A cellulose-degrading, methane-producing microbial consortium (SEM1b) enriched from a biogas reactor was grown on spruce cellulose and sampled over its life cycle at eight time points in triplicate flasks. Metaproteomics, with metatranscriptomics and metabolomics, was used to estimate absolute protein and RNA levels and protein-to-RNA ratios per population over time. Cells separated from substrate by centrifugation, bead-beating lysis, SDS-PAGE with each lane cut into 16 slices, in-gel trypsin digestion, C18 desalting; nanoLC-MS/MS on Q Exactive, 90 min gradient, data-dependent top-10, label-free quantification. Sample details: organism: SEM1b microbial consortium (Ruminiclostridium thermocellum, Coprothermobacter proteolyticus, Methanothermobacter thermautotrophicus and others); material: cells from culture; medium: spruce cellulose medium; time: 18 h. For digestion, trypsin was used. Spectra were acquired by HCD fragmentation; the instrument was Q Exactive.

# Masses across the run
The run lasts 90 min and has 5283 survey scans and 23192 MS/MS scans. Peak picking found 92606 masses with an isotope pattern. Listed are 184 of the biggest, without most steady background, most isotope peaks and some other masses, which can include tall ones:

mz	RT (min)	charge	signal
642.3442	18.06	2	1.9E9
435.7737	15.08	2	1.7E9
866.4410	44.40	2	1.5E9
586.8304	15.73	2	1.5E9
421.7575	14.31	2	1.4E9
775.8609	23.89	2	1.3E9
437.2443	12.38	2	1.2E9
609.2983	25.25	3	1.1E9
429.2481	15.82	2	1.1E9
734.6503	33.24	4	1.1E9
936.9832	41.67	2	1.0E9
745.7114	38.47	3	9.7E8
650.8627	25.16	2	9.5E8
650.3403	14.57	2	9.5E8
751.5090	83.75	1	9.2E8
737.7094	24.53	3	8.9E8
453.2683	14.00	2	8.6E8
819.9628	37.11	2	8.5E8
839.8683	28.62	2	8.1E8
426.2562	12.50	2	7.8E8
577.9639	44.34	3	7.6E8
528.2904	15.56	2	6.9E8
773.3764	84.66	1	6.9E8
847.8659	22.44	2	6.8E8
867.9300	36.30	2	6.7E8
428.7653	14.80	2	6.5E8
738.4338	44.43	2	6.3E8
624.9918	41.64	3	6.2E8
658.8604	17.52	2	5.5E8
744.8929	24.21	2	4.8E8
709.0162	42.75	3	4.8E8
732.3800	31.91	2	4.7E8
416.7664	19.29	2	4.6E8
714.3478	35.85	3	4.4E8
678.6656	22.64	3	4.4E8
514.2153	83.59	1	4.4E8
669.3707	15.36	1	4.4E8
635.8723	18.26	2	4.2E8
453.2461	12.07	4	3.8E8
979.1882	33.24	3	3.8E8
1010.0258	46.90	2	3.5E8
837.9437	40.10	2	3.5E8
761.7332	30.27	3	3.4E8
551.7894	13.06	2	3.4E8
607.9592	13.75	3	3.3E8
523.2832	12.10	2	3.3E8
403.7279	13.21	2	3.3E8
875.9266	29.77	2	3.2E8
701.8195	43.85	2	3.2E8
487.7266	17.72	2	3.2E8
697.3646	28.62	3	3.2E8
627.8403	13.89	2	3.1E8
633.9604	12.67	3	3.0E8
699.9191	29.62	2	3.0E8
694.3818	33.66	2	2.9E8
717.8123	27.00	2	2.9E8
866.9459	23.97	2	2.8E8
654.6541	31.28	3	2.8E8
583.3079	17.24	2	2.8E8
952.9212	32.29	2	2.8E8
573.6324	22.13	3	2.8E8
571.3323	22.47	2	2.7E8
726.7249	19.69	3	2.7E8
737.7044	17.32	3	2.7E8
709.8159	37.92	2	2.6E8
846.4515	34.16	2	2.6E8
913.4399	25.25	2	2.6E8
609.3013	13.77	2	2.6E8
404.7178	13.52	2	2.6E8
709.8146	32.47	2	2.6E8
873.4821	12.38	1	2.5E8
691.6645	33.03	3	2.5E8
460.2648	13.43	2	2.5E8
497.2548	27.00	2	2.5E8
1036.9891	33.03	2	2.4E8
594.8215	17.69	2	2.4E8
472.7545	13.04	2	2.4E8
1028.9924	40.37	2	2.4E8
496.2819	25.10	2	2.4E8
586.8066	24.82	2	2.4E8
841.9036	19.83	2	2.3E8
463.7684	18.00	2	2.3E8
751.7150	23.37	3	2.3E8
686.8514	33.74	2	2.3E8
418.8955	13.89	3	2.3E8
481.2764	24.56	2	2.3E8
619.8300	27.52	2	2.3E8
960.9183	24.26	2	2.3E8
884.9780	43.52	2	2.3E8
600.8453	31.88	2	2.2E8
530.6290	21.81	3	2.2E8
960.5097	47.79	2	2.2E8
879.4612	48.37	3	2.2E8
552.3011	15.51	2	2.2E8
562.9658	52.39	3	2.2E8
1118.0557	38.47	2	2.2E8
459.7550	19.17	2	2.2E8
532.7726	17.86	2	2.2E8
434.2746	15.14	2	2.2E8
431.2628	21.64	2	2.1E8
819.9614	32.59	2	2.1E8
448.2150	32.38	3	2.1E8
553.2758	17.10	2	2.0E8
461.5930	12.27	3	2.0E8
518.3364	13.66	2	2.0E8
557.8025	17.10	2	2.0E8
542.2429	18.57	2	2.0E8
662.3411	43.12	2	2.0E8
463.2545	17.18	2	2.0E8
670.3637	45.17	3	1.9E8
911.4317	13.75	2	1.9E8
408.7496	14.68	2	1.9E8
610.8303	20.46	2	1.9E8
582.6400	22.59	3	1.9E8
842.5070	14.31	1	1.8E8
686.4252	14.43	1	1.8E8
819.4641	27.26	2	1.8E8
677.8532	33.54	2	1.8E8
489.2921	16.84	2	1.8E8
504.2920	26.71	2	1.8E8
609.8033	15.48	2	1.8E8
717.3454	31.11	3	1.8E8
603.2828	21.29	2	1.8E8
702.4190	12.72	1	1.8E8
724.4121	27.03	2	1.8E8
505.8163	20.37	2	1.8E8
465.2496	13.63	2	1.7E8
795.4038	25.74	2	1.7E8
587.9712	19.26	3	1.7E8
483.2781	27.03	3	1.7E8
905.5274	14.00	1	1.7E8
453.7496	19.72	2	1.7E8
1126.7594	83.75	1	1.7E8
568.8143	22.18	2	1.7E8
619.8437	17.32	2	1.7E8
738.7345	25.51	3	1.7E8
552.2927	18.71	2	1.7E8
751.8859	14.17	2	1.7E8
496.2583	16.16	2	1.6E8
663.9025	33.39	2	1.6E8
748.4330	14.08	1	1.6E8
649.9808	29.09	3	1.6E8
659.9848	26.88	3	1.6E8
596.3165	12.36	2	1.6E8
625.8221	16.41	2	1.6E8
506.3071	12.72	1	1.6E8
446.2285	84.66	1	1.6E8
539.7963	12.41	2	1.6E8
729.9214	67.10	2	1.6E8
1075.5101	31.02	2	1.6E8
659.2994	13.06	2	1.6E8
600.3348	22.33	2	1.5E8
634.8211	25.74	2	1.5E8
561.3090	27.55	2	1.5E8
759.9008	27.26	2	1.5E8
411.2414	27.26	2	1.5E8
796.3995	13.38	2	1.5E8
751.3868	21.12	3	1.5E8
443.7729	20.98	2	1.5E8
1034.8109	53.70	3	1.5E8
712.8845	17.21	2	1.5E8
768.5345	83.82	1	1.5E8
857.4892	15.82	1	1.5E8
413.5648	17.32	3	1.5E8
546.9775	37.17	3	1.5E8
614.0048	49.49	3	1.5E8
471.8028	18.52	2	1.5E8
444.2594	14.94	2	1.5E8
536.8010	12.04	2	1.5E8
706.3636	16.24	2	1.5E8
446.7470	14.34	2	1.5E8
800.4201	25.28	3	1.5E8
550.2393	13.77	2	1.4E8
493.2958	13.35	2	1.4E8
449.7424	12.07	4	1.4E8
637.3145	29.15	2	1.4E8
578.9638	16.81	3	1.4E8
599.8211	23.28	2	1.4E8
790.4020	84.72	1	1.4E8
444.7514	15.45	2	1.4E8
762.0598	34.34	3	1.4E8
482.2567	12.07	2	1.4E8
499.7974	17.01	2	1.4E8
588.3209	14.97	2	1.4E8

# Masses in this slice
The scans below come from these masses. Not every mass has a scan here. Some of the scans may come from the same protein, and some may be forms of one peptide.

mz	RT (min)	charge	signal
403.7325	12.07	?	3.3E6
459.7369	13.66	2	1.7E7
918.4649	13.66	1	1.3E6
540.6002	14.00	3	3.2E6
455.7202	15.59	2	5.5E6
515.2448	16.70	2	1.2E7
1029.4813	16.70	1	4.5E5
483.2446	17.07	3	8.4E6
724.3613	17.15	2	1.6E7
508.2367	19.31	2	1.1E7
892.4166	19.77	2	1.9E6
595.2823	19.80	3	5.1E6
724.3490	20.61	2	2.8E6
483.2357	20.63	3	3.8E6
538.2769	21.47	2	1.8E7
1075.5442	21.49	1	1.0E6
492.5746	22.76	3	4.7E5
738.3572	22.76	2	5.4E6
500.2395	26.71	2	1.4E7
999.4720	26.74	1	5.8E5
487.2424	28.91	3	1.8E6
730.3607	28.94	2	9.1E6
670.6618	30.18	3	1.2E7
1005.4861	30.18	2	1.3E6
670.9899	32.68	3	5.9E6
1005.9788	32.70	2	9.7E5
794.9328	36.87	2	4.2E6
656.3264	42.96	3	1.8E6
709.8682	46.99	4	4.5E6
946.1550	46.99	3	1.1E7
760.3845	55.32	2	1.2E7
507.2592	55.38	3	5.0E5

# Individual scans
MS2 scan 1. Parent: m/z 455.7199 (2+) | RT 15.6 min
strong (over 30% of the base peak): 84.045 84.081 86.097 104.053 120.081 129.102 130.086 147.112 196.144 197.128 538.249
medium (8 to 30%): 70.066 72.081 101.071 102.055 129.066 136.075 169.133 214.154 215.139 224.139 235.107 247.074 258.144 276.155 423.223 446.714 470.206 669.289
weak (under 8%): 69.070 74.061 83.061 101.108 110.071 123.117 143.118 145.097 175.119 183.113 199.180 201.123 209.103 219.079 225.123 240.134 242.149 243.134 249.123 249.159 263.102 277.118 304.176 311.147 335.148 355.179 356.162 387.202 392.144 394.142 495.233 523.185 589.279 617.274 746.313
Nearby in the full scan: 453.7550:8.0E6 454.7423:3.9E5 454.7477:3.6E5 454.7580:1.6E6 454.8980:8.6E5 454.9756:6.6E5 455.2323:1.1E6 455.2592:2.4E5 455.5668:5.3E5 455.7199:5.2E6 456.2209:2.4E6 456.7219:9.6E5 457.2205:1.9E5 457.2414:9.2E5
Assignment: QIMDFEK
How sure: 99%
Identified fragments: 84.045 = Imm-E-H2O | 84.081 = Imm-K-NH3 | 86.097 = Imm-L/I | 101.071 = a(1) | 101.108 = Imm-K | 102.055 = Imm-E | 104.053 = Imm-M | 120.081 = Imm-F | 129.102 = y(1)-H2O | 130.086 = y(1)-NH3 | 147.112 = y(1) | 214.154 = a(2) | 219.079 = internal-MD-CO | 224.139 = b(2)-H2O | 225.123 = b(2)-NH3 | 235.107 = internal-DF-CO | 242.149 = b(2) | 247.074 = internal-MD | 249.123 = internal-FE-CO | 258.144 = y(2)-H2O | 263.102 = internal-DF | 276.155 = y(2) | 277.118 = internal-FE | 335.148 = y(5)²⁺ | 355.179 = b(3)-H2O | 356.162 = b(3)-NH3 | 392.144 = internal-DFE | 394.142 = internal-MDF | 423.223 = y(3) | 446.714 = parent-H2O²⁺ | 470.206 = b(4)-H2O | 523.185 = internal-MDFE | 538.249 = y(4) | 617.274 = b(5)-H2O | 669.289 = y(5) | 746.313 = b(6)-H2O

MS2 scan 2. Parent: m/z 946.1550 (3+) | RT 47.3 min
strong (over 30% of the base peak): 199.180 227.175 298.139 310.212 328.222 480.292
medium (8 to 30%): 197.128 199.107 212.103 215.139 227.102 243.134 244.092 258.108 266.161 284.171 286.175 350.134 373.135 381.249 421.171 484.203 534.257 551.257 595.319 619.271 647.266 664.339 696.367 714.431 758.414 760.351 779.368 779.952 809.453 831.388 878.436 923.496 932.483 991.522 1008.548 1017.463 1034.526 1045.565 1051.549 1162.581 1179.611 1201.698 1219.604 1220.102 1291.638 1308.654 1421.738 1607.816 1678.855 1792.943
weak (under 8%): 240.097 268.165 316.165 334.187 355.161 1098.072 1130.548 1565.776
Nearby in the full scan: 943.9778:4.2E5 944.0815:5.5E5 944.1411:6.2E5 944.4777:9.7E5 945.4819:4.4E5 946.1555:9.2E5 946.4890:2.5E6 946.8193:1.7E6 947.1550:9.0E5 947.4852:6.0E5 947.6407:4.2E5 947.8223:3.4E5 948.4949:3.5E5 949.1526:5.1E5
Assignment: LITAPEAGEYIAWLEQQNLTDPVHK
How sure: 99%
Identified fragments: 197.128 = internal-PV | 199.107 = internal-PE-CO | 199.180 = a(2) | 215.139 = internal-IT | 227.102 = internal-PE | 227.175 = b(2) | 240.097 = internal-EQ-H2O | 243.134 = internal-LE | 258.108 = internal-EQ | 266.161 = y(2)-H2O | 268.165 = internal-ITA-H2O | 284.171 = y(2) | 286.175 = internal-ITA | 298.139 = internal-APE | 310.212 = b(3)-H2O | 328.222 = b(3) | 334.187 = internal-PVH | 350.134 = internal-GEY | 355.161 = internal-PEAG | 381.249 = b(4)-H2O | 421.171 = internal-AGEY | 480.292 = y(4) | 484.203 = internal-PEAGE | 595.319 = y(5) | 647.266 = internal-PEAGEY | 696.367 = y(6) | 809.453 = y(7) | 923.496 = y(8) | 1034.526 = y(9)-NH3 | 1051.549 = y(9) | 1162.581 = y(10)-NH3 | 1179.611 = y(10) | 1219.604 = y(21)²⁺ | 1220.102 = y(21)²⁺ M+1 | 1291.638 = y(11)-NH3 | 1308.654 = y(11) | 1421.738 = y(12) | 1607.816 = y(13) | 1678.855 = y(14)

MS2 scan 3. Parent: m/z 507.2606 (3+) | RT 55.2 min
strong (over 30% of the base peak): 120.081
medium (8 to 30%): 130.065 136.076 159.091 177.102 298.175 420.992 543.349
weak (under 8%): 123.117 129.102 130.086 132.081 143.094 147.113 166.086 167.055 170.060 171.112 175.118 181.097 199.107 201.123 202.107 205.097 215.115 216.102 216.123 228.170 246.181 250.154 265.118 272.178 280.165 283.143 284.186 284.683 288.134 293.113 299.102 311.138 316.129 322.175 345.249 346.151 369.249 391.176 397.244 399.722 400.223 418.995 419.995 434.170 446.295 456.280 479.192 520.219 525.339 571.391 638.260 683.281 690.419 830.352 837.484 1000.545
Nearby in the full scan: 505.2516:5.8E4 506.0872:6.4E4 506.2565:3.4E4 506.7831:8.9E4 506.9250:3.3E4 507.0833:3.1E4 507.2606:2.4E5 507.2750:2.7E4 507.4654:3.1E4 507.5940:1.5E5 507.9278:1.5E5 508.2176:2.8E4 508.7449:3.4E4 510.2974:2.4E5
Assignment: GFWEYFFPTVVK
How sure: 99%
Identified fragments: 120.081 = Imm-F | 129.102 = y(1)-H2O | 130.086 = y(1)-NH3 | 136.076 = Imm-Y | 147.113 = y(1) | 159.091 = Imm-W | 171.112 = internal-PT-CO | 177.102 = a(2) | 181.097 = internal-PT-H2O | 199.107 = internal-PT | 201.123 = internal-TV | 205.097 = b(2) | 228.170 = y(2)-H2O | 246.181 = y(2) | 265.118 = internal-EY-CO | 272.178 = y(5)²⁺ | 280.165 = internal-PTV-H2O | 283.143 = internal-YF-CO | 288.134 = internal-WE-CO | 293.113 = internal-EY | 298.175 = internal-PTV | 311.138 = internal-YF | 316.129 = internal-WE | 345.249 = y(3) | 391.176 = b(3) | 397.244 = internal-PTVV | 446.295 = y(4) | 479.192 = internal-WEY | 520.219 = b(4) | 525.339 = y(5)-H2O | 543.349 = y(5) | 683.281 = b(5) | 690.419 = y(6) | 830.352 = b(6) | 837.484 = y(7) | 1000.545 = y(8)

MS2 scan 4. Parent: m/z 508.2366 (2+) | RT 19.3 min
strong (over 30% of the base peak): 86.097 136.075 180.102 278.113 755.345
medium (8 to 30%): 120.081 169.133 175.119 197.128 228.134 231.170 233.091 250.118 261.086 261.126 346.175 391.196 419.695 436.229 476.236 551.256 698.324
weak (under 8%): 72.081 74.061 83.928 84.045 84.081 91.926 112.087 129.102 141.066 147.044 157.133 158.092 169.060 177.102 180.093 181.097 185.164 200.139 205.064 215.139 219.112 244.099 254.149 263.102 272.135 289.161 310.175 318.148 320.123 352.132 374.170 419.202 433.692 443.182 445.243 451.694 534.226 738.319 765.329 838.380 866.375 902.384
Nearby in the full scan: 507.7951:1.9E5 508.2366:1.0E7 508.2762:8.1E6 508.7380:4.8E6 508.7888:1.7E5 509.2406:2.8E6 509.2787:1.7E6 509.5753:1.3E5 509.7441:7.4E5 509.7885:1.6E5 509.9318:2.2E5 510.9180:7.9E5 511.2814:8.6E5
Assignment: LM[Oxidation]GFDFNR
How sure: 99%
Identified fragments: 86.097 = Imm-L/I | 112.087 = Imm-R-NH3 | 120.081 = Imm-F | 158.092 = y(1)-NH3 | 175.119 = y(1) | 197.128 = b(2)-CH4SO | 254.149 = b(3)-CH4SO | 261.126 = b(2) | 272.135 = y(2)-NH3 | 289.161 = y(2) | 318.148 = b(3) | 320.123 = internal-GFD | 352.132 = internal-M[Oxidation]GF | 419.202 = y(3)-NH3 | 419.695 = y(7)-CH4SO²⁺ | 436.229 = y(3) | 443.182 = y(7)-NH3²⁺ | 451.694 = y(7)²⁺ | 476.236 = parent-CH4SO²⁺ | 534.226 = y(4)-NH3 | 551.256 = y(4) | 698.324 = y(5) | 738.319 = y(6)-NH3 | 755.345 = y(6) | 838.380 = y(7)-CH4SO | 902.384 = y(7)

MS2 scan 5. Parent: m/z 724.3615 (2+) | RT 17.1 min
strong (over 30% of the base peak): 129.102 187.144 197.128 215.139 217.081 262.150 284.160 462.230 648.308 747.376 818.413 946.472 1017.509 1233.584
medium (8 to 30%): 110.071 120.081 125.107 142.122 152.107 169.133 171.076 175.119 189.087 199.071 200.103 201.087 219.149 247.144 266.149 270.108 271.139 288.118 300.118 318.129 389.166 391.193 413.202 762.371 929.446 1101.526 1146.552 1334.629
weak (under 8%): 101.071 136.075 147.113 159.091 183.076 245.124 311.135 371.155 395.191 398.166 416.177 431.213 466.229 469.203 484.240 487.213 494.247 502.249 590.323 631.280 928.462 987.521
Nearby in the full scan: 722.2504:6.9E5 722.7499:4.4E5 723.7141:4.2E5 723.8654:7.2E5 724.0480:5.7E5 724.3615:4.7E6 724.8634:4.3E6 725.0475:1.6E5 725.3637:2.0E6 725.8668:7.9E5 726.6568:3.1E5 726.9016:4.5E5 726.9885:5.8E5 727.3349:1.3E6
Assignment: LTSEAQAVWAESR
How sure: 99%
Identified fragments: 101.071 = Imm-Q | 159.091 = Imm-W | 171.076 = internal-TS-H2O | 175.119 = y(1) | 183.076 = internal-EA-H2O | 187.144 = a(2) | 189.087 = internal-TS | 197.128 = b(2)-H2O | 199.071 = internal-SE-H2O | 200.103 = internal-AQ | 201.087 = internal-EA | 215.139 = b(2) | 217.081 = internal-SE | 245.124 = y(2)-NH3 | 262.150 = y(2) | 270.108 = internal-SEA-H2O | 271.139 = internal-AQA | 284.160 = b(3)-H2O | 288.118 = internal-SEA | 300.118 = internal-TSE-H2O | 318.129 = internal-TSE | 389.166 = internal-TSEA | 391.193 = y(3) | 413.202 = b(4)-H2O | 416.177 = internal-SEAQ | 431.213 = b(4) | 462.230 = y(4) | 484.240 = b(5)-H2O | 502.249 = b(5) | 631.280 = y(5)-NH3 | 648.308 = y(5) | 747.376 = y(6) | 818.413 = y(7) | 928.462 = y(8)-H2O | 929.446 = y(8)-NH3 | 946.472 = y(8) | 1017.509 = y(9) | 1146.552 = y(10) | 1233.584 = y(11) | 1334.629 = y(12)

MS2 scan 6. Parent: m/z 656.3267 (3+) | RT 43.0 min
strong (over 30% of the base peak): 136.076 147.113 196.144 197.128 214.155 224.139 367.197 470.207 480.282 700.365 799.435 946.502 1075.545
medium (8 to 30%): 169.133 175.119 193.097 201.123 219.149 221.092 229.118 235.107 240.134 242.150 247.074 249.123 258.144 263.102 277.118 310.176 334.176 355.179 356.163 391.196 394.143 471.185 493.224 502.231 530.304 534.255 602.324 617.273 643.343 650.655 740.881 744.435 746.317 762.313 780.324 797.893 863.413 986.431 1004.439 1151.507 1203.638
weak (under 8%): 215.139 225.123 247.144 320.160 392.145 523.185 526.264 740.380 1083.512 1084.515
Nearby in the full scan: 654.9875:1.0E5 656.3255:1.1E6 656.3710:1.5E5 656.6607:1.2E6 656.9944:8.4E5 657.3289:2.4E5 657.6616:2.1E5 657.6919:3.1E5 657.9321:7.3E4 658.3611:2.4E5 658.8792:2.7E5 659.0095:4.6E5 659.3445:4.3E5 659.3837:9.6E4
Relative to scan 1, this peptide measures about 1056.53 Da heavier. Shared peaks include scan 1's b(2) and y(1). Shifted by that mass, divided by the ion's charge: scan 1's y(5)²⁺ to 863.413 (y(14)²⁺ here).
Assignment: QIMDFEKEFVGYLGYK
How sure: 99%
Identified fragments: 136.076 = Imm-Y | 147.113 = y(1) | 193.097 = internal-GY-CO | 214.155 = a(2) | 219.149 = internal-FV-CO | 221.092 = internal-GY | 224.139 = b(2)-H2O | 225.123 = b(2)-NH3 | 235.107 = internal-DF-CO | 240.134 = internal-EK-H2O | 242.150 = b(2) | 247.074 = internal-MD | 247.144 = internal-FV | 249.123 = internal-FE-CO | 258.144 = internal-EK | 263.102 = internal-DF | 277.118 = internal-FE | 310.176 = y(2) | 320.160 = internal-VGY | 334.176 = internal-GYL | 355.179 = b(3)-H2O | 356.163 = b(3)-NH3 | 367.197 = y(3) | 391.196 = internal-GYLG | 392.145 = internal-DFE | 394.143 = internal-MDF | 470.207 = b(4)-H2O | 471.185 = b(4)-NH3 | 480.282 = y(4) | 502.231 = b(8)-H2O²⁺ | 523.185 = internal-MDFE | 534.255 = internal-FEKE | 602.324 = y(10)²⁺ | 617.273 = b(5)-H2O | 643.343 = y(5) | 650.655 = parent-NH3³⁺ | 700.365 = y(6) | 740.380 = y(12)²⁺ | 740.881 = y(12)²⁺ M+1 | 746.317 = b(6)-H2O | 797.893 = y(13)²⁺ | 799.435 = y(7) | 863.413 = y(14)²⁺ | 946.502 = y(8) | 1004.439 = b(8)-NH3 | 1075.545 = y(9) | 1151.507 = b(9)-NH3 | 1203.638 = y(10)

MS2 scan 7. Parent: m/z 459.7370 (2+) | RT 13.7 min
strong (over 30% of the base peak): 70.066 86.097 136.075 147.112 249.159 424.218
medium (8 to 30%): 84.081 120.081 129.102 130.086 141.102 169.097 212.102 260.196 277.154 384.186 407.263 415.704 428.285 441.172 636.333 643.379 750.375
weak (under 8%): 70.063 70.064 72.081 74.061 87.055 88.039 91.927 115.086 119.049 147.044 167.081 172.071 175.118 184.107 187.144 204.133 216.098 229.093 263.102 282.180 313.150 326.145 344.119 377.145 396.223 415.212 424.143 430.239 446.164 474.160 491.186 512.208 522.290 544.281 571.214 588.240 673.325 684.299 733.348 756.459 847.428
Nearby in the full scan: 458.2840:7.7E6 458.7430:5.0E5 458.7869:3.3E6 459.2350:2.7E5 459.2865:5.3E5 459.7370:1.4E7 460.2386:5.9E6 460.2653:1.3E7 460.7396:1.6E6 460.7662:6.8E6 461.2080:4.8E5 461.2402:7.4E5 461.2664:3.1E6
Assignment: APNNDFLK
How sure: 99%
Identified fragments: 70.066 = Imm-P | 84.081 = Imm-K-NH3 | 86.097 = Imm-L/I | 87.055 = Imm-N | 88.039 = Imm-D | 120.081 = Imm-F | 129.102 = y(1)-H2O | 130.086 = y(1)-NH3 | 141.102 = a(2) | 147.112 = y(1) | 169.097 = b(2) | 184.107 = internal-PN-CO | 212.102 = internal-PN | 229.093 = internal-NN | 260.196 = y(2) | 263.102 = internal-DF | 326.145 = internal-PNN | 344.119 = internal-NND | 377.145 = internal-NDF | 407.263 = y(3) | 415.212 = y(7)-H2O²⁺ | 415.704 = y(7)-NH3²⁺ | 424.218 = y(7)²⁺ | 441.172 = internal-PNND | 491.186 = internal-NNDF | 512.208 = b(5) | 522.290 = y(4) | 588.240 = internal-PNNDF | 636.333 = y(5) | 733.348 = y(6)-NH3 | 750.375 = y(6) | 847.428 = y(7)

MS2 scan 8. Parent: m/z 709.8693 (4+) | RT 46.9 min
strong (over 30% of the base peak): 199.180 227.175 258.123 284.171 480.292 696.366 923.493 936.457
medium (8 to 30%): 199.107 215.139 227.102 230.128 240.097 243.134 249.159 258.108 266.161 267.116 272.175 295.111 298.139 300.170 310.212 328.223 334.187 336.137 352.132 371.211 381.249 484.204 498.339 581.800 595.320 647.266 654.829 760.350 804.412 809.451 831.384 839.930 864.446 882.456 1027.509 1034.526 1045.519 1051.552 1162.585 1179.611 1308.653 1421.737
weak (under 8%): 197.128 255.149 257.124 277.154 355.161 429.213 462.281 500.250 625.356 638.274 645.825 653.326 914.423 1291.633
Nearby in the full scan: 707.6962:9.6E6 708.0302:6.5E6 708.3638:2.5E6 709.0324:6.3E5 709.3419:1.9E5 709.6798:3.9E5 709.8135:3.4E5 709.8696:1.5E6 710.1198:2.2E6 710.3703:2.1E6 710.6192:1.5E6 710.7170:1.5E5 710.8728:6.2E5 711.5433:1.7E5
The same neutral mass as scan 2, in a different charge state and at about the same time. The peaks in common include that scan's y(5), y(6), y(7), y(8), y(9), y(10), y(11) and y(12).
Assignment: LITAPEAGEYIAWLEQQNLTDPVHK
How sure: 99%
Identified fragments: 197.128 = internal-PV | 199.107 = internal-PE-CO | 199.180 = a(2) | 215.139 = internal-IT | 227.102 = internal-PE | 227.175 = b(2) | 230.128 = internal-AW-CO | 240.097 = internal-EQ-H2O | 243.134 = internal-LE | 249.159 = internal-YI-CO | 257.124 = internal-QQ | 258.108 = internal-EQ | 258.123 = internal-AW | 266.161 = y(2)-H2O | 272.175 = internal-WL-CO | 277.154 = internal-YI | 284.171 = y(2) | 298.139 = internal-APE | 300.170 = internal-WL | 310.212 = b(3)-H2O | 328.223 = b(3) | 334.187 = internal-PVH | 355.161 = internal-PEAG | 381.249 = b(4)-H2O | 429.213 = internal-WLE | 462.281 = y(4)-H2O | 480.292 = y(4) | 484.204 = internal-PEAGE | 500.250 = internal-AWLE | 581.800 = y(10)-NH3²⁺ | 595.320 = y(5) | 625.356 = b(6) | 645.825 = y(11)-H2O²⁺ | 647.266 = internal-PEAGEY | 653.326 = y(23)⁴⁺ | 654.829 = y(11)²⁺ | 696.366 = y(6) | 804.412 = y(13)²⁺ | 809.451 = y(7) | 839.930 = y(14)²⁺ | 864.446 = b(9)-H2O | 882.456 = b(9) | 923.493 = y(8) | 1027.509 = b(10)-H2O | 1034.526 = y(9)-NH3 | 1045.519 = b(10) | 1051.552 = y(9) | 1162.585 = y(10)-NH3 | 1179.611 = y(10) | 1291.633 = y(11)-NH3 | 1308.653 = y(11) | 1421.737 = y(12)

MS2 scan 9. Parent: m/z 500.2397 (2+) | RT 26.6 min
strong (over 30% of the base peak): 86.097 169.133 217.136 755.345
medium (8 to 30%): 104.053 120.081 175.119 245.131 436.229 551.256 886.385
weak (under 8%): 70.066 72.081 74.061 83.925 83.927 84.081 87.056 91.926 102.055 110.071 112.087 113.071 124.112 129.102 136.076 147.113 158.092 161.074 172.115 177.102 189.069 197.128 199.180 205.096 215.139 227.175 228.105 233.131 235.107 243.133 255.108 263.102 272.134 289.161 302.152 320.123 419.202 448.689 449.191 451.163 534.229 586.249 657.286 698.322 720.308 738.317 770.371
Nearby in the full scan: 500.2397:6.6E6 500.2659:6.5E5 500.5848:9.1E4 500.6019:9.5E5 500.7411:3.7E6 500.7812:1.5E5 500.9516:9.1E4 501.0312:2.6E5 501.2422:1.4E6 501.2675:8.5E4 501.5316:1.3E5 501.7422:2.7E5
Relative to scan 4, the neutral mass is about 15.99 Da lighter. Shared peaks include that scan's y(1), y(2), y(3), y(4), y(5) and y(6). Shifted by that mass: that scan's b(2) to 245.131, b(3) to 302.152, y(7) to 886.385.
Assignment: LMGFDFNR
How sure: 99%
Identified fragments: 86.097 = Imm-L/I | 87.056 = Imm-N | 104.053 = Imm-M | 112.087 = Imm-R-NH3 | 120.081 = Imm-F | 158.092 = y(1)-NH3 | 161.074 = internal-MG-CO | 175.119 = y(1) | 177.102 = internal-GF-CO | 189.069 = internal-MG | 205.096 = internal-GF | 217.136 = a(2) | 235.107 = internal-FD-CO | 245.131 = b(2) | 263.102 = internal-FD | 272.134 = y(2)-NH3 | 289.161 = y(2) | 302.152 = b(3) | 320.123 = internal-GFD | 419.202 = y(3)-NH3 | 436.229 = y(3) | 451.163 = internal-MGFD | 534.229 = y(4)-NH3 | 551.256 = y(4) | 698.322 = y(5) | 738.317 = y(6)-NH3 | 755.345 = y(6) | 886.385 = y(7)

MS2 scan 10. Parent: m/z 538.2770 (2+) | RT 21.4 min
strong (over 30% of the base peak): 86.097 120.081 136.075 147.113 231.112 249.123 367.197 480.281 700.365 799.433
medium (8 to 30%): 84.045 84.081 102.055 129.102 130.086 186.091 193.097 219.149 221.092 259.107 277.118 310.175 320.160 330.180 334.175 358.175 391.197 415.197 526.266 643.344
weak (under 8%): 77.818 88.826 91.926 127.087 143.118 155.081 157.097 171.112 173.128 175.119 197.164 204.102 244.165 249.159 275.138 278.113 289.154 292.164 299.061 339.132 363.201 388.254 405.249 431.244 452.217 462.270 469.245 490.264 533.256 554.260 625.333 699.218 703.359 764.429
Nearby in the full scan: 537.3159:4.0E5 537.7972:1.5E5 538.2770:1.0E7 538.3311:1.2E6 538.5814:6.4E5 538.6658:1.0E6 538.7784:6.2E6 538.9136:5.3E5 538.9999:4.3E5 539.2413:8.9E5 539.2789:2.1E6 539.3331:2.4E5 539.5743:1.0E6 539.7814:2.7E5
Compared with scan 6, the neutral mass is about 891.42 Da lighter. Shared peaks include scan 6's y(1), y(2), y(3), y(4), y(5), y(6) and y(7).
Assignment: EFVGYLGYK
How sure: 99%
Identified fragments: 84.045 = Imm-E-H2O | 84.081 = Imm-K-NH3 | 86.097 = Imm-L/I | 102.055 = a(1) | 120.081 = Imm-F | 129.102 = y(1)-H2O | 130.086 = y(1)-NH3 | 136.075 = Imm-Y | 143.118 = internal-LG-CO | 147.113 = y(1) | 157.097 = internal-VG | 171.112 = internal-LG | 193.097 = internal-GY-CO | 221.092 = internal-GY | 249.123 = a(2) | 259.107 = b(2)-H2O | 277.118 = b(2) | 292.164 = y(2)-H2O | 310.175 = y(2) | 320.160 = internal-VGY | 334.175 = internal-GYL | 358.175 = b(3)-H2O | 367.197 = y(3) | 391.197 = internal-GYLG | 415.197 = b(4)-H2O | 462.270 = y(4)-H2O | 480.281 = y(4) | 643.344 = y(5) | 700.365 = y(6) | 799.433 = y(7)

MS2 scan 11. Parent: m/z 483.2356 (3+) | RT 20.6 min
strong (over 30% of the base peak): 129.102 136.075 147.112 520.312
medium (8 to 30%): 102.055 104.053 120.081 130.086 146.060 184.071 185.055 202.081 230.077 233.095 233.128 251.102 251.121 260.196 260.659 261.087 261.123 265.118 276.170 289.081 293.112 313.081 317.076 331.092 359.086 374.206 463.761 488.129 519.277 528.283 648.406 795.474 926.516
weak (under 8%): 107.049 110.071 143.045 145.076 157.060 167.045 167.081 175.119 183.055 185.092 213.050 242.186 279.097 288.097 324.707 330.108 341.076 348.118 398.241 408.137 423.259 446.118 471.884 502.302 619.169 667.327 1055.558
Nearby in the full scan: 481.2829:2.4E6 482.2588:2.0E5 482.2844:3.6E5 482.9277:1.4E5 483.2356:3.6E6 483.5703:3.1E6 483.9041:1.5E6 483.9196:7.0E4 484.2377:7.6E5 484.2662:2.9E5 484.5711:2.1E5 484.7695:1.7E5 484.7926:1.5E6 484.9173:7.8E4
Assignment: NDYEMFKPYLK
How sure: 99%
Identified fragments: 102.055 = Imm-E | 104.053 = Imm-M | 120.081 = Imm-F | 129.102 = y(1)-H2O | 130.086 = y(1)-NH3 | 136.075 = Imm-Y | 147.112 = y(1) | 202.081 = a(2) | 213.050 = b(2)-NH3 | 230.077 = b(2) | 233.128 = internal-PY-CO | 242.186 = y(2)-H2O | 251.102 = internal-DY-CO | 260.196 = y(2) | 260.659 = y(4)²⁺ | 261.123 = internal-PY | 265.118 = internal-YE-CO | 276.170 = internal-FK | 279.097 = internal-DY | 293.112 = internal-YE | 324.707 = y(5)²⁺ | 374.206 = internal-PYL | 398.241 = y(6)²⁺ | 408.137 = internal-DYE | 423.259 = y(3) | 463.761 = y(7)²⁺ | 502.302 = y(4)-H2O | 519.277 = y(8)-H2O²⁺ | 520.312 = y(4) | 528.283 = y(8)²⁺ | 648.406 = y(5) | 667.327 = y(10)²⁺ | 795.474 = y(6) | 926.516 = y(7) | 1055.558 = y(8)

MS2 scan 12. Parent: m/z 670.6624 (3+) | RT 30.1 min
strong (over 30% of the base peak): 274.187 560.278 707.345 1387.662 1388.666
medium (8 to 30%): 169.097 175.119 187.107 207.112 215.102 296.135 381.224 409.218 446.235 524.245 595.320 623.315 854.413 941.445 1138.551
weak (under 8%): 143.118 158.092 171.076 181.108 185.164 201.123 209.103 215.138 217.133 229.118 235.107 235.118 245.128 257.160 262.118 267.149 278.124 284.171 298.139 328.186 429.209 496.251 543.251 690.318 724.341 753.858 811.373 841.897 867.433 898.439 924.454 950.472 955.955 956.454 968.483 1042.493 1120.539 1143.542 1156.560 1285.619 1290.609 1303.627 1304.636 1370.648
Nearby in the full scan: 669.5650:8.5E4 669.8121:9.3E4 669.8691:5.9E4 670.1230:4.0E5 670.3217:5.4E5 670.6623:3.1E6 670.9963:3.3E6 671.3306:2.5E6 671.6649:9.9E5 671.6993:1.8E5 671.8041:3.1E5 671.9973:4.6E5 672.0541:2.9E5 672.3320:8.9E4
Assignment: VDISAHPFTTSFFNGDVR
How sure: 99%
Identified fragments: 158.092 = y(1)-NH3 | 175.119 = y(1) | 181.108 = internal-AH-CO | 187.107 = a(2) | 201.123 = internal-IS | 207.112 = internal-SF-CO | 209.103 = internal-AH | 215.102 = b(2) | 217.133 = internal-PF-CO | 229.118 = internal-DI | 235.107 = internal-SF | 235.118 = internal-HP | 245.128 = internal-PF | 257.160 = y(2)-NH3 | 262.118 = internal-FN | 274.187 = y(2) | 278.124 = internal-SAH-H2O | 296.135 = internal-SAH | 328.186 = b(3) | 409.218 = internal-ISAH | 429.209 = y(4)-NH3 | 446.235 = y(4) | 543.251 = y(5)-NH3 | 560.278 = y(5) | 595.320 = a(6) | 623.315 = b(6) | 690.318 = y(6)-NH3 | 707.345 = y(6) | 753.858 = y(13)-H2O²⁺ | 841.897 = y(15)²⁺ | 854.413 = y(7) | 867.433 = b(8) | 898.439 = y(16)²⁺ | 941.445 = y(8) | 950.472 = b(9)-H2O | 955.955 = y(17)²⁺ | 956.454 = y(17)²⁺ M+1 | 968.483 = b(9) | 1042.493 = y(9) | 1138.551 = b(11)-H2O | 1143.542 = y(10) | 1156.560 = b(11) | 1285.619 = b(12)-H2O | 1290.609 = y(11) | 1303.627 = b(12) | 1304.636 = b(12) M+1 | 1387.662 = y(12) | 1388.666 = y(12) M+1

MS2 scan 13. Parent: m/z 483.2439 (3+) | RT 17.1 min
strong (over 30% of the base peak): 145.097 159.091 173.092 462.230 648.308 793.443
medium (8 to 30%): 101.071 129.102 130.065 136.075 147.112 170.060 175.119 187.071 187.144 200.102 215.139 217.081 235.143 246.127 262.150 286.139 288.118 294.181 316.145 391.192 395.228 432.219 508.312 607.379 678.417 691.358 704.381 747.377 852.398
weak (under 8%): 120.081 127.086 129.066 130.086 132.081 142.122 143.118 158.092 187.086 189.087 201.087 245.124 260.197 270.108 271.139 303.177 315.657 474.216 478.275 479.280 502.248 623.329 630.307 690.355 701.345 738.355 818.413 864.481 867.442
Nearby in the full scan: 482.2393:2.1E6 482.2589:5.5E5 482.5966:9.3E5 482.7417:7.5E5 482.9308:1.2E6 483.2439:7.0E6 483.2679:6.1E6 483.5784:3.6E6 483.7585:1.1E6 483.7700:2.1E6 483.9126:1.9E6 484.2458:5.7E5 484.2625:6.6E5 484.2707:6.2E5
Same neutral mass as scan 5, at another charge and at about the same time. Recurring here: scan 5's b(5), y(1), y(2), y(3), y(4), y(5), y(6) and y(7).
Assignment: LTSEAQAVWAESR
How sure: 99%
Identified fragments: 101.071 = Imm-Q | 158.092 = y(1)-NH3 | 159.091 = Imm-W | 175.119 = y(1) | 187.144 = a(2) | 215.139 = b(2) | 245.124 = y(2)-NH3 | 262.150 = y(2) | 270.108 = internal-SEA-H2O | 271.139 = internal-AQA | 288.118 = internal-SEA | 316.145 = y(5)-NH3²⁺ | 391.192 = y(3) | 462.230 = y(4) | 502.248 = b(5) | 630.307 = b(6) | 648.308 = y(5) | 701.345 = b(7) | 747.377 = y(6) | 818.413 = y(7)

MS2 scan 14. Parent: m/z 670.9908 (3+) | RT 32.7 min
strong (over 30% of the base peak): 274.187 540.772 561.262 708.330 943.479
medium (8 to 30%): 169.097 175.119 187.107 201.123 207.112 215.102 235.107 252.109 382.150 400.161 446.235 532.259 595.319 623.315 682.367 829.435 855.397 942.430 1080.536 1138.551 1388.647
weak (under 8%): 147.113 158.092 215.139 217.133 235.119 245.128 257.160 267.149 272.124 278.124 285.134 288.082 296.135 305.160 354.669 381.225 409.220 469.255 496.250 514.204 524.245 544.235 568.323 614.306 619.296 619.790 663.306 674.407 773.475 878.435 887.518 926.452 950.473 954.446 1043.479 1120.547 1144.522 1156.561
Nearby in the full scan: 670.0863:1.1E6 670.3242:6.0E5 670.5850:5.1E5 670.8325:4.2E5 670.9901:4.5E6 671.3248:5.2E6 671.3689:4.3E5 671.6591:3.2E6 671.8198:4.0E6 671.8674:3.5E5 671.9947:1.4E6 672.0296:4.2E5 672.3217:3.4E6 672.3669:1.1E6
Relative to scan 12, the neutral mass is about 0.99 Da heavier. Shared peaks include that scan's b(2), b(6), b(11), y(1), y(2) and y(4). Moved by the same mass: scan 12's y(5) to 561.262, y(6) to 708.330, y(7) to 855.397, y(8) to 942.430, y(9) to 1043.479.
Assignment: VDISAHPFTTSFFN[Deamidated]GDVR
How sure: 99%
Identified fragments: 158.092 = y(1)-NH3 | 175.119 = y(1) | 187.107 = a(2) | 201.123 = internal-IS | 207.112 = internal-SF-CO | 215.102 = b(2) | 217.133 = internal-PF-CO | 235.107 = internal-SF | 235.119 = internal-HP | 245.128 = internal-PF | 257.160 = y(2)-NH3 | 272.124 = internal-GDV | 274.187 = y(2) | 278.124 = internal-SAH-H2O | 288.082 = internal-N[Deamidated]GD | 296.135 = internal-SAH | 354.669 = y(6)²⁺ | 409.220 = internal-ISAH | 446.235 = y(4) | 544.235 = y(5)-NH3 | 561.262 = y(5) | 595.319 = a(6) | 623.315 = b(6) | 708.330 = y(6) | 855.397 = y(7) | 942.430 = y(8) | 950.473 = b(9)-H2O | 1043.479 = y(9) | 1138.551 = b(11)-H2O | 1144.522 = y(10) | 1156.561 = b(11) | 1388.647 = y(12)

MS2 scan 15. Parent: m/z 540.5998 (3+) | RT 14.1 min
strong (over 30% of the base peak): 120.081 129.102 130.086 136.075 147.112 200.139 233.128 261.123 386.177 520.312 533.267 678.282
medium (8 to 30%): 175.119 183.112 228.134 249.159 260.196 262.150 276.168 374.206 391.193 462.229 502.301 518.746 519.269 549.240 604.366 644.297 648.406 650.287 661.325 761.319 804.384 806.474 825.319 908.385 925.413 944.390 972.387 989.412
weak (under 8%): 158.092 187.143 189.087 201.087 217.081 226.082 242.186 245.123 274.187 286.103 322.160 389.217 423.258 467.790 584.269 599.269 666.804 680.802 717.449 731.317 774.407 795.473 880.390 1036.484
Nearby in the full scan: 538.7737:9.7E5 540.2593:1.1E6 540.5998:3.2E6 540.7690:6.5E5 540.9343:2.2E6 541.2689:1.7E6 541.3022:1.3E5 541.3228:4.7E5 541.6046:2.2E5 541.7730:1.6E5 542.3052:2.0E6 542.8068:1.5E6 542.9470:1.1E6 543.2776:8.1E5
Relative to scan 11, the neutral mass is about 172.09 Da heavier. Shared peaks include that scan's y(1), y(2), y(3), y(4), y(5) and y(6).
Assignment: RNDYEM[Oxidation]FKPYLK
How sure: 99%
Identified fragments: 120.081 = Imm-F | 129.102 = y(1)-H2O | 130.086 = y(1)-NH3 | 136.075 = Imm-Y | 147.112 = y(1) | 242.186 = y(2)-H2O | 260.196 = y(2) | 374.206 = internal-PYL | 386.177 = b(3) | 389.217 = internal-KPY | 423.258 = y(3) | 502.301 = y(4)-H2O | 519.269 = parent-CH4SO³⁺ | 520.312 = y(4) | 549.240 = b(4) | 599.269 = b(9)²⁺ | 648.406 = y(5) | 650.287 = a(5) | 678.282 = b(5) | 680.802 = b(10)²⁺ | 761.319 = b(6)-CH4SO | 795.473 = y(6) | 825.319 = b(6) | 908.385 = b(7)-CH4SO | 944.390 = a(7) | 972.387 = b(7) | 1036.484 = b(8)-CH4SO

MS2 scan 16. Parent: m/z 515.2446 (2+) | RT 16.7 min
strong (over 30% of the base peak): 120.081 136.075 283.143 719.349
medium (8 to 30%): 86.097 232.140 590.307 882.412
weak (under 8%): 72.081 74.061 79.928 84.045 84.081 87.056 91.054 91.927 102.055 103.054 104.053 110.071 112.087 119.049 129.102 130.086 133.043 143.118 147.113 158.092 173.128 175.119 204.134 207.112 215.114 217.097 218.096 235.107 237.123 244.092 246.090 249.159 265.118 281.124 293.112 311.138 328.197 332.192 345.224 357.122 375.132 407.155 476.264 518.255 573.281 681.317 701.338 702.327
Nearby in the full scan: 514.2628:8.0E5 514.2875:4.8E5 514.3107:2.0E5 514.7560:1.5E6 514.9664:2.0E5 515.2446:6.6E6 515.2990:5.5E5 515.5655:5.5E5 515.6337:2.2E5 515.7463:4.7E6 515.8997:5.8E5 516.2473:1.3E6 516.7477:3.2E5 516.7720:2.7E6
Assignment: FYENMIGR
How sure: 99%
Identified fragments: 84.045 = Imm-E-H2O | 86.097 = Imm-L/I | 87.056 = Imm-N | 102.055 = Imm-E | 104.053 = Imm-M | 112.087 = Imm-R-NH3 | 120.081 = Imm-F | 136.075 = Imm-Y | 158.092 = y(1)-NH3 | 175.119 = y(1) | 215.114 = y(2)-NH3 | 218.096 = internal-NM-CO | 232.140 = y(2) | 244.092 = internal-EN | 246.090 = internal-NM | 265.118 = internal-YE-CO | 283.143 = a(2) | 293.112 = internal-YE | 311.138 = b(2) | 328.197 = y(3)-NH3 | 345.224 = y(3) | 357.122 = internal-ENM-H2O | 375.132 = internal-ENM | 407.155 = internal-YEN | 476.264 = y(4) | 573.281 = y(5)-NH3 | 590.307 = y(5) | 701.338 = y(6)-H2O | 702.327 = y(6)-NH3 | 719.349 = y(6) | 882.412 = y(7)

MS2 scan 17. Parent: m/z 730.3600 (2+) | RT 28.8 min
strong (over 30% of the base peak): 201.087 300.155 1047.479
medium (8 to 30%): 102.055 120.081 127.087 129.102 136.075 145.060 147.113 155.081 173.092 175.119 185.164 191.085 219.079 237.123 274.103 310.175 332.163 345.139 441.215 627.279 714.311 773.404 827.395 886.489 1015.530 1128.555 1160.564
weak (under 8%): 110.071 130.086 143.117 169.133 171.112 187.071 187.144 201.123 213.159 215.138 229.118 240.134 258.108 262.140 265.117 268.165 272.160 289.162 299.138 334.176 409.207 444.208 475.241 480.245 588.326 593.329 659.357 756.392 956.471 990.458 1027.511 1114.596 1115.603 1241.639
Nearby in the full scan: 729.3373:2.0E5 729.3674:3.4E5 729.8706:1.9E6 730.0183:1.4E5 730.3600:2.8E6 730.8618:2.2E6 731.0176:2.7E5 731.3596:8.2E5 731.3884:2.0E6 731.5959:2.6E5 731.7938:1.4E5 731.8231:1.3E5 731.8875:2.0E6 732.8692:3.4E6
Assignment: AEVLGYLSGEMYK
How sure: 99%
Identified fragments: 102.055 = Imm-E | 129.102 = y(1)-H2O | 130.086 = y(1)-NH3 | 136.075 = Imm-Y | 143.117 = internal-LG-CO | 145.060 = internal-SG | 147.113 = y(1) | 171.112 = internal-LG | 173.092 = a(2) | 185.164 = internal-VL-CO | 187.071 = internal-GE | 201.087 = b(2) | 201.123 = internal-LS | 213.159 = internal-VL | 229.118 = internal-EV | 272.160 = a(3) | 274.103 = internal-SGE | 300.155 = b(3) | 310.175 = y(2) | 334.176 = internal-LGY | 441.215 = y(3) | 627.279 = y(5) | 714.311 = y(6) | 827.395 = y(7) | 990.458 = y(8) | 1047.479 = y(9) | 1160.564 = y(10)
Further peaks fit a co-eluting peptide: M[Oxidation]ALTAAEYLAFDK/2 at m/z 730.36, with 219.079 = b(2) | 262.140 = y(2) | 332.163 = b(3) | 409.207 = y(3) | 480.245 = y(4) | 593.329 = y(5) | 756.392 = y(6) | 956.471 = y(8) | 1027.511 = y(9) | 1128.555 = y(10) | 1241.639 = y(11)

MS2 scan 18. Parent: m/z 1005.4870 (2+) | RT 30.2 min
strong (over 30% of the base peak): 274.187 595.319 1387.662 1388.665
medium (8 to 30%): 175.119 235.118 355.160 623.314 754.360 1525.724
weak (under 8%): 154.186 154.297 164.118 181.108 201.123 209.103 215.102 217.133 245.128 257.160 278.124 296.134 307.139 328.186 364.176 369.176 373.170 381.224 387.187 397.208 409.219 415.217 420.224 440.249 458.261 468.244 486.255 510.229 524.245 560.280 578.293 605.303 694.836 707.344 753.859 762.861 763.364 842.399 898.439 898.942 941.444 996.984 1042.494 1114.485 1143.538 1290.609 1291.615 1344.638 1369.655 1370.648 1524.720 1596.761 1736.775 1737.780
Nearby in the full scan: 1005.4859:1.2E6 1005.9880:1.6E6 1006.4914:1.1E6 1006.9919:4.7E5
Same neutral mass as scan 12, at another charge and at about the same time. Shared peaks include that scan's y(5), y(6), y(8), y(9), y(10), y(11), y(12) and y(16)²⁺.
Assignment: VDISAHPFTTSFFNGDVR
How sure: 99%
Identified fragments: 175.119 = y(1) | 181.108 = internal-AH-CO | 201.123 = internal-IS | 209.103 = internal-AH | 215.102 = b(2) | 217.133 = internal-PF-CO | 235.118 = internal-HP | 245.128 = internal-PF | 257.160 = y(2)-NH3 | 274.187 = y(2) | 278.124 = internal-SAH-H2O | 296.134 = internal-SAH | 328.186 = b(3) | 387.187 = internal-DISA | 397.208 = b(4)-H2O | 409.219 = internal-ISAH | 415.217 = b(4) | 458.261 = a(5) | 468.244 = b(5)-H2O | 486.255 = b(5) | 560.280 = y(5) | 595.319 = a(6) | 605.303 = b(6)-H2O | 623.314 = b(6) | 707.344 = y(6) | 753.859 = y(13)-H2O²⁺ | 754.360 = y(13)-H2O²⁺ M+1 | 762.861 = y(13)²⁺ | 763.364 = y(13)²⁺ M+1 | 898.439 = y(16)²⁺ | 898.942 = y(16)²⁺ M+1 | 941.444 = y(8) | 1042.494 = y(9) | 1143.538 = y(10) | 1290.609 = y(11) | 1291.615 = y(11) M+1 | 1369.655 = y(12)-H2O | 1387.662 = y(12) | 1388.665 = y(12) M+1 | 1524.720 = y(13) | 1525.724 = y(13) M+1 | 1736.775 = b(16) | 1737.780 = b(16) M+1

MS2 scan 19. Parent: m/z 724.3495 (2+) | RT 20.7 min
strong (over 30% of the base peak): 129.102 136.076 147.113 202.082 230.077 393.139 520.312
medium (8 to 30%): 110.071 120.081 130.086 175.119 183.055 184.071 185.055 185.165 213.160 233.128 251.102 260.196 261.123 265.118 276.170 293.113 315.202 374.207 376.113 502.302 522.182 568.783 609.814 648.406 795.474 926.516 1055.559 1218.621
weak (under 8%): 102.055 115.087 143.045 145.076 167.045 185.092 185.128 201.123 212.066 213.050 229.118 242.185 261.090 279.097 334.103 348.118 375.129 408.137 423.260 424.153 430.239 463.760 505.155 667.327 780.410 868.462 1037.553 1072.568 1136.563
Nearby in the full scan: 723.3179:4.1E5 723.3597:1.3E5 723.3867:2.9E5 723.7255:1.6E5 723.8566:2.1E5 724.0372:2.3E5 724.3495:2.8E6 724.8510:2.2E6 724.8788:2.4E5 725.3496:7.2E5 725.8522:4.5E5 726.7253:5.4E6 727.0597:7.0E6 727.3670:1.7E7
Same neutral mass as scan 11, at another charge and at about the same time. Recurring here: scan 11's y(3), y(4), y(5), y(6), y(7), y(7)²⁺, y(8) and y(10)²⁺.
Assignment: NDYEMFKPYLK
How sure: 99%
Identified fragments: 102.055 = Imm-E | 120.081 = Imm-F | 129.102 = y(1)-H2O | 130.086 = y(1)-NH3 | 136.076 = Imm-Y | 147.113 = y(1) | 202.082 = a(2) | 212.066 = b(2)-H2O | 213.050 = b(2)-NH3 | 230.077 = b(2) | 233.128 = internal-PY-CO | 242.185 = y(2)-H2O | 251.102 = internal-DY-CO | 260.196 = y(2) | 261.090 = internal-EM | 261.123 = internal-PY | 265.118 = internal-YE-CO | 276.170 = internal-FK | 279.097 = internal-DY | 293.113 = internal-YE | 374.207 = internal-PYL | 375.129 = b(3)-H2O | 376.113 = b(3)-NH3 | 393.139 = b(3) | 408.137 = internal-DYE | 423.260 = y(3) | 424.153 = internal-YEM | 463.760 = y(7)²⁺ | 502.302 = y(4)-H2O | 505.155 = b(4)-NH3 | 520.312 = y(4) | 522.182 = b(4) | 609.814 = y(9)²⁺ | 648.406 = y(5) | 667.327 = y(10)²⁺ | 795.474 = y(6) | 926.516 = y(7) | 1037.553 = y(8)-H2O | 1055.559 = y(8) | 1218.621 = y(9)

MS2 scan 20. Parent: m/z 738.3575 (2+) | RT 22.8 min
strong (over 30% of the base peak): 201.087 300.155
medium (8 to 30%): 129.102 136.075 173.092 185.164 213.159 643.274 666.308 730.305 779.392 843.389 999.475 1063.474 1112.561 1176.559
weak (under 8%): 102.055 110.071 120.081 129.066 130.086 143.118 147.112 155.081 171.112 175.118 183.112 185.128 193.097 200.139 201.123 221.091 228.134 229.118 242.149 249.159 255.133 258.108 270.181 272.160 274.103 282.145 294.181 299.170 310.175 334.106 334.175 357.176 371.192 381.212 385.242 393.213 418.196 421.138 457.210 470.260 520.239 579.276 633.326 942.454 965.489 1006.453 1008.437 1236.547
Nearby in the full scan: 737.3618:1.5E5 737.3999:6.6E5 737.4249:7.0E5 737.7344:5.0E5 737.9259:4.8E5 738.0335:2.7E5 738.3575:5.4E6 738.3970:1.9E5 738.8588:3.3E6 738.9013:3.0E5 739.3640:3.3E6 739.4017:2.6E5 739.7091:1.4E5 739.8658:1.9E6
Compared with scan 17, the neutral mass is about 15.99 Da heavier. Recurring here: scan 17's b(2), b(3), y(1) and y(2). Moved by the same mass: scan 17's y(3) to 457.210, y(5) to 643.274, y(6) to 730.305, y(7) to 843.389, y(8) to 1006.453.
Assignment: AEVLGYLSGEM[Oxidation]YK
How sure: 99%
Identified fragments: 102.055 = Imm-E | 129.102 = y(1)-H2O | 130.086 = y(1)-NH3 | 136.075 = Imm-Y | 143.118 = internal-LG-CO | 147.112 = y(1) | 171.112 = internal-LG | 173.092 = a(2) | 183.112 = internal-LS-H2O | 185.164 = internal-VL-CO | 193.097 = internal-GY-CO | 201.087 = b(2) | 201.123 = internal-LS | 213.159 = internal-VL | 221.091 = internal-GY | 229.118 = internal-EV | 270.181 = internal-VLG | 272.160 = a(3) | 274.103 = internal-SGE | 282.145 = b(3)-H2O | 300.155 = b(3) | 310.175 = y(2) | 334.106 = internal-GEM[Oxidation] | 334.175 = internal-LGY | 393.213 = y(3)-CH4SO | 421.138 = internal-SGEM[Oxidation] | 457.210 = y(3) | 470.260 = b(5) | 579.276 = y(5)-CH4SO | 633.326 = b(6) | 643.274 = y(5) | 666.308 = y(6)-CH4SO | 730.305 = y(6) | 779.392 = y(7)-CH4SO | 843.389 = y(7) | 942.454 = y(8)-CH4SO | 999.475 = y(9)-CH4SO | 1006.453 = y(8) | 1063.474 = y(9) | 1112.561 = y(10)-CH4SO | 1176.559 = y(10)

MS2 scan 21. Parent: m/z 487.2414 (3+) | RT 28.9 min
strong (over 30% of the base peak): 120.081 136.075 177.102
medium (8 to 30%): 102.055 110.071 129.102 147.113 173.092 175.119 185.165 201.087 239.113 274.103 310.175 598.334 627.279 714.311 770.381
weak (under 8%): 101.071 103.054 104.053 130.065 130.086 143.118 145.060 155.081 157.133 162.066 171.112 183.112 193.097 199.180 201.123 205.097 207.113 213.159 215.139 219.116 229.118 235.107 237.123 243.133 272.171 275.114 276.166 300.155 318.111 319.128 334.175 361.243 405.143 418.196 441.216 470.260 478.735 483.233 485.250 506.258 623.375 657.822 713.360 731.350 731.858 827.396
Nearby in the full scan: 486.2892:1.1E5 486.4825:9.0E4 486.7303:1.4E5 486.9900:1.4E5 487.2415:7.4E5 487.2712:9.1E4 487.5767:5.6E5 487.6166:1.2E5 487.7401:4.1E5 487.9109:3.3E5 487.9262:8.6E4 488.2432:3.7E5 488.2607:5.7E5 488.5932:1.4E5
The same neutral mass as scan 17, in a different charge state and at about the same time. Shared peaks include scan 17's b(2), b(3), y(1), y(2), y(3), y(5), y(6) and y(7).
Assignment: AEVLGYLSGEMYK
How sure: 99%
Identified fragments: 102.055 = Imm-E | 104.053 = Imm-M | 129.102 = y(1)-H2O | 130.086 = y(1)-NH3 | 136.075 = Imm-Y | 147.113 = y(1) | 173.092 = a(2) | 201.087 = b(2) | 274.103 = internal-SGE | 300.155 = b(3) | 310.175 = y(2) | 318.111 = internal-GEM | 334.175 = internal-LGY | 405.143 = internal-SGEM | 441.216 = y(3) | 470.260 = b(5) | 627.279 = y(5) | 714.311 = y(6) | 827.396 = y(7)

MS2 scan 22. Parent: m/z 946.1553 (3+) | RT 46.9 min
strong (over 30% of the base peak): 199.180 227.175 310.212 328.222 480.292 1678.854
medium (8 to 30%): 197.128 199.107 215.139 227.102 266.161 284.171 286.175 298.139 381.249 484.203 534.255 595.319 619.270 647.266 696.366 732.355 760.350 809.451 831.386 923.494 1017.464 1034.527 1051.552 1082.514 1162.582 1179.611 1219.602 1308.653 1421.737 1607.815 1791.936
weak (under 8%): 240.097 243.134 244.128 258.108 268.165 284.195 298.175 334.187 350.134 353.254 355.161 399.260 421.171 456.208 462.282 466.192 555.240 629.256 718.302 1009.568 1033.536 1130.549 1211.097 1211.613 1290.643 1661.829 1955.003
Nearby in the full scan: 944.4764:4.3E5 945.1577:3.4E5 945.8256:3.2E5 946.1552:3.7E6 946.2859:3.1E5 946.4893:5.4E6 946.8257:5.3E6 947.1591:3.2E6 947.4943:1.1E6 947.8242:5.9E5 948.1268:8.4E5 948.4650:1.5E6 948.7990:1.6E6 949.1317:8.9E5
Same precursor as scan 2 and at about the same time. Shared peaks include scan 2's y(8), y(9), y(10), y(11), y(12), y(13), y(14) and y(21)²⁺.
Assignment: LITAPEAGEYIAWLEQQNLTDPVHK
How sure: 99%
Identified fragments: 197.128 = internal-PV | 199.107 = internal-PE-CO | 199.180 = a(2) | 215.139 = internal-IT | 227.102 = internal-PE | 227.175 = b(2) | 240.097 = internal-EQ-H2O | 243.134 = internal-LE | 258.108 = internal-EQ | 266.161 = y(2)-H2O | 268.165 = internal-ITA-H2O | 284.171 = y(2) | 286.175 = internal-ITA | 298.139 = internal-APE | 310.212 = b(3)-H2O | 328.222 = b(3) | 334.187 = internal-PVH | 350.134 = internal-GEY | 355.161 = internal-PEAG | 381.249 = b(4)-H2O | 399.260 = b(4) | 421.171 = internal-AGEY | 462.282 = y(4)-H2O | 480.292 = y(4) | 484.203 = internal-PEAGE | 595.319 = y(5) | 647.266 = internal-PEAGEY | 696.366 = y(6) | 809.451 = y(7) | 923.494 = y(8) | 1033.536 = y(9)-H2O | 1034.527 = y(9)-NH3 | 1051.552 = y(9) | 1162.582 = y(10)-NH3 | 1179.611 = y(10) | 1211.097 = y(21)-NH3²⁺ | 1219.602 = y(21)²⁺ | 1290.643 = y(11)-H2O | 1308.653 = y(11) | 1421.737 = y(12) | 1607.815 = y(13) | 1661.829 = y(14)-NH3 | 1678.854 = y(14) | 1791.936 = y(15) | 1955.003 = y(16)

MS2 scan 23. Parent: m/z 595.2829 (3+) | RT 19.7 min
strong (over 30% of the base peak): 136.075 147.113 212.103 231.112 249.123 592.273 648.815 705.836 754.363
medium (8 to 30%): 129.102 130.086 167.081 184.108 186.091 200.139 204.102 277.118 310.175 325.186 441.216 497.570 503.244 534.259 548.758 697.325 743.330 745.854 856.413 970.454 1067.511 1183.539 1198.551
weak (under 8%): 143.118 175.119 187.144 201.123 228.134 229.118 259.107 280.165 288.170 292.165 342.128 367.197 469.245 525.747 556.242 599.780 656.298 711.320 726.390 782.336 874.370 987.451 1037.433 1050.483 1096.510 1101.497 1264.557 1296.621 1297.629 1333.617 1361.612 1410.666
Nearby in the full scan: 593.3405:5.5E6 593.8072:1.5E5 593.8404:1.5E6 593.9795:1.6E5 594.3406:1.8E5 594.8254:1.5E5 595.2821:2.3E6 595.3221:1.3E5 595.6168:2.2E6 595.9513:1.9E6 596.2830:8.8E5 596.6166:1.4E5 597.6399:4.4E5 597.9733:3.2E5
Assignment: EFPNLSGAR[Methyl]P[Oxidation]EDMYK
How sure: 85%
Next best: another sequence or form [15%]
Identified fragments: 129.102 = y(1)-H2O | 130.086 = y(1)-NH3 | 136.075 = Imm-Y | 147.113 = y(1) | 184.108 = internal-PN-CO | 200.139 = internal-NL-CO | 201.123 = internal-LS | 212.103 = internal-PN | 228.134 = internal-NL | 249.123 = a(2) | 259.107 = b(2)-H2O | 277.118 = b(2) | 292.165 = y(2)-H2O | 310.175 = y(2) | 325.186 = internal-PNL | 441.216 = y(3) | 503.244 = y(13)³⁺ | 548.758 = y(9)²⁺ | 556.242 = y(4) | 592.273 = y(10)²⁺ | 648.815 = y(11)²⁺ | 697.325 = y(12)-NH3²⁺ | 705.836 = y(12)²⁺ | 745.854 = y(13)-NH3²⁺ | 754.363 = y(13)²⁺ | 1096.510 = y(9) | 1183.539 = y(10) | 1296.621 = y(11) | 1297.629 = y(11) M+1 | 1410.666 = y(12)

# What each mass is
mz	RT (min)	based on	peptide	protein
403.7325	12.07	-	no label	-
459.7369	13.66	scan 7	APNNDFLK	ctaQ
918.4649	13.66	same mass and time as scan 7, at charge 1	APNNDFLK	ctaQ
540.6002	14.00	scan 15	RNDYEM[Oxidation]FKPYLK	ctaQ
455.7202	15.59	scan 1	QIMDFEK	ctaQ
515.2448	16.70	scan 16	FYENMIGR	ctaQ
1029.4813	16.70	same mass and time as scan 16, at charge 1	FYENMIGR	ctaQ
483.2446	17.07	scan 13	LTSEAQAVWAESR	ctaQ
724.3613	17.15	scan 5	LTSEAQAVWAESR	ctaQ
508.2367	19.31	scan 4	LM[Oxidation]GFDFNR	ctaQ
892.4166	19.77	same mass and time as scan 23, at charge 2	EFPNLSGAR[Methyl]P[Oxidation]EDMYK	ctaQ
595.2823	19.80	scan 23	EFPNLSGAR[Methyl]P[Oxidation]EDMYK	ctaQ
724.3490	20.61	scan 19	NDYEMFKPYLK	ctaQ
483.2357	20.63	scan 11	NDYEMFKPYLK	ctaQ
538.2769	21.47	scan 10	EFVGYLGYK	ctaQ
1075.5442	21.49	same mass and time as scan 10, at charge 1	EFVGYLGYK	ctaQ
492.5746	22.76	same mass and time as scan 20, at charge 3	AEVLGYLSGEM[Oxidation]YK	ctaQ
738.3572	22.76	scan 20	AEVLGYLSGEM[Oxidation]YK	ctaQ
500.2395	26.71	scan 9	LMGFDFNR	ctaQ
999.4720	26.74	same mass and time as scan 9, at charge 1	LMGFDFNR	ctaQ
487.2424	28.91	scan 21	AEVLGYLSGEMYK	ctaQ
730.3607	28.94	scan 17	AEVLGYLSGEMYK	ctaQ
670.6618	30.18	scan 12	VDISAHPFTTSFFNGDVR	ctaQ
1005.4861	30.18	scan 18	VDISAHPFTTSFFNGDVR	ctaQ
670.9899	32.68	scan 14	VDISAHPFTTSFFN[Deamidated]GDVR	ctaQ
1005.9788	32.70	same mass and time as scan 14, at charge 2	VDISAHPFTTSFFN[Deamidated]GDVR	ctaQ
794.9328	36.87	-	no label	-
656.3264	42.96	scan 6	QIMDFEKEFVGYLGYK	ctaQ
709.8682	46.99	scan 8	LITAPEAGEYIAWLEQQNLTDPVHK	ctaQ
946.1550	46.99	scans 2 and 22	LITAPEAGEYIAWLEQQNLTDPVHK	ctaQ
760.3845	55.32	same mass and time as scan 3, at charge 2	GFWEYFFPTVVK	ctaQ
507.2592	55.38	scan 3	GFWEYFFPTVVK	ctaQ

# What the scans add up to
- Scans 1, 2, 3, 4, 5, 6, 7, 8, 9, 10, 11, 12, 13, 14, 15, 16, 17, 18, 19, 20, 21, 22 and 23: 14 peptides of Metal-dependent carboxypeptidase (ctaQ, B5Y9R3, Coprothermobacter proteolyticus). These scans cover residues 38-75, 102-114, 116-143, 187-194, 212-219, 222-239, 293-300 and 303-329 of its 493 residues.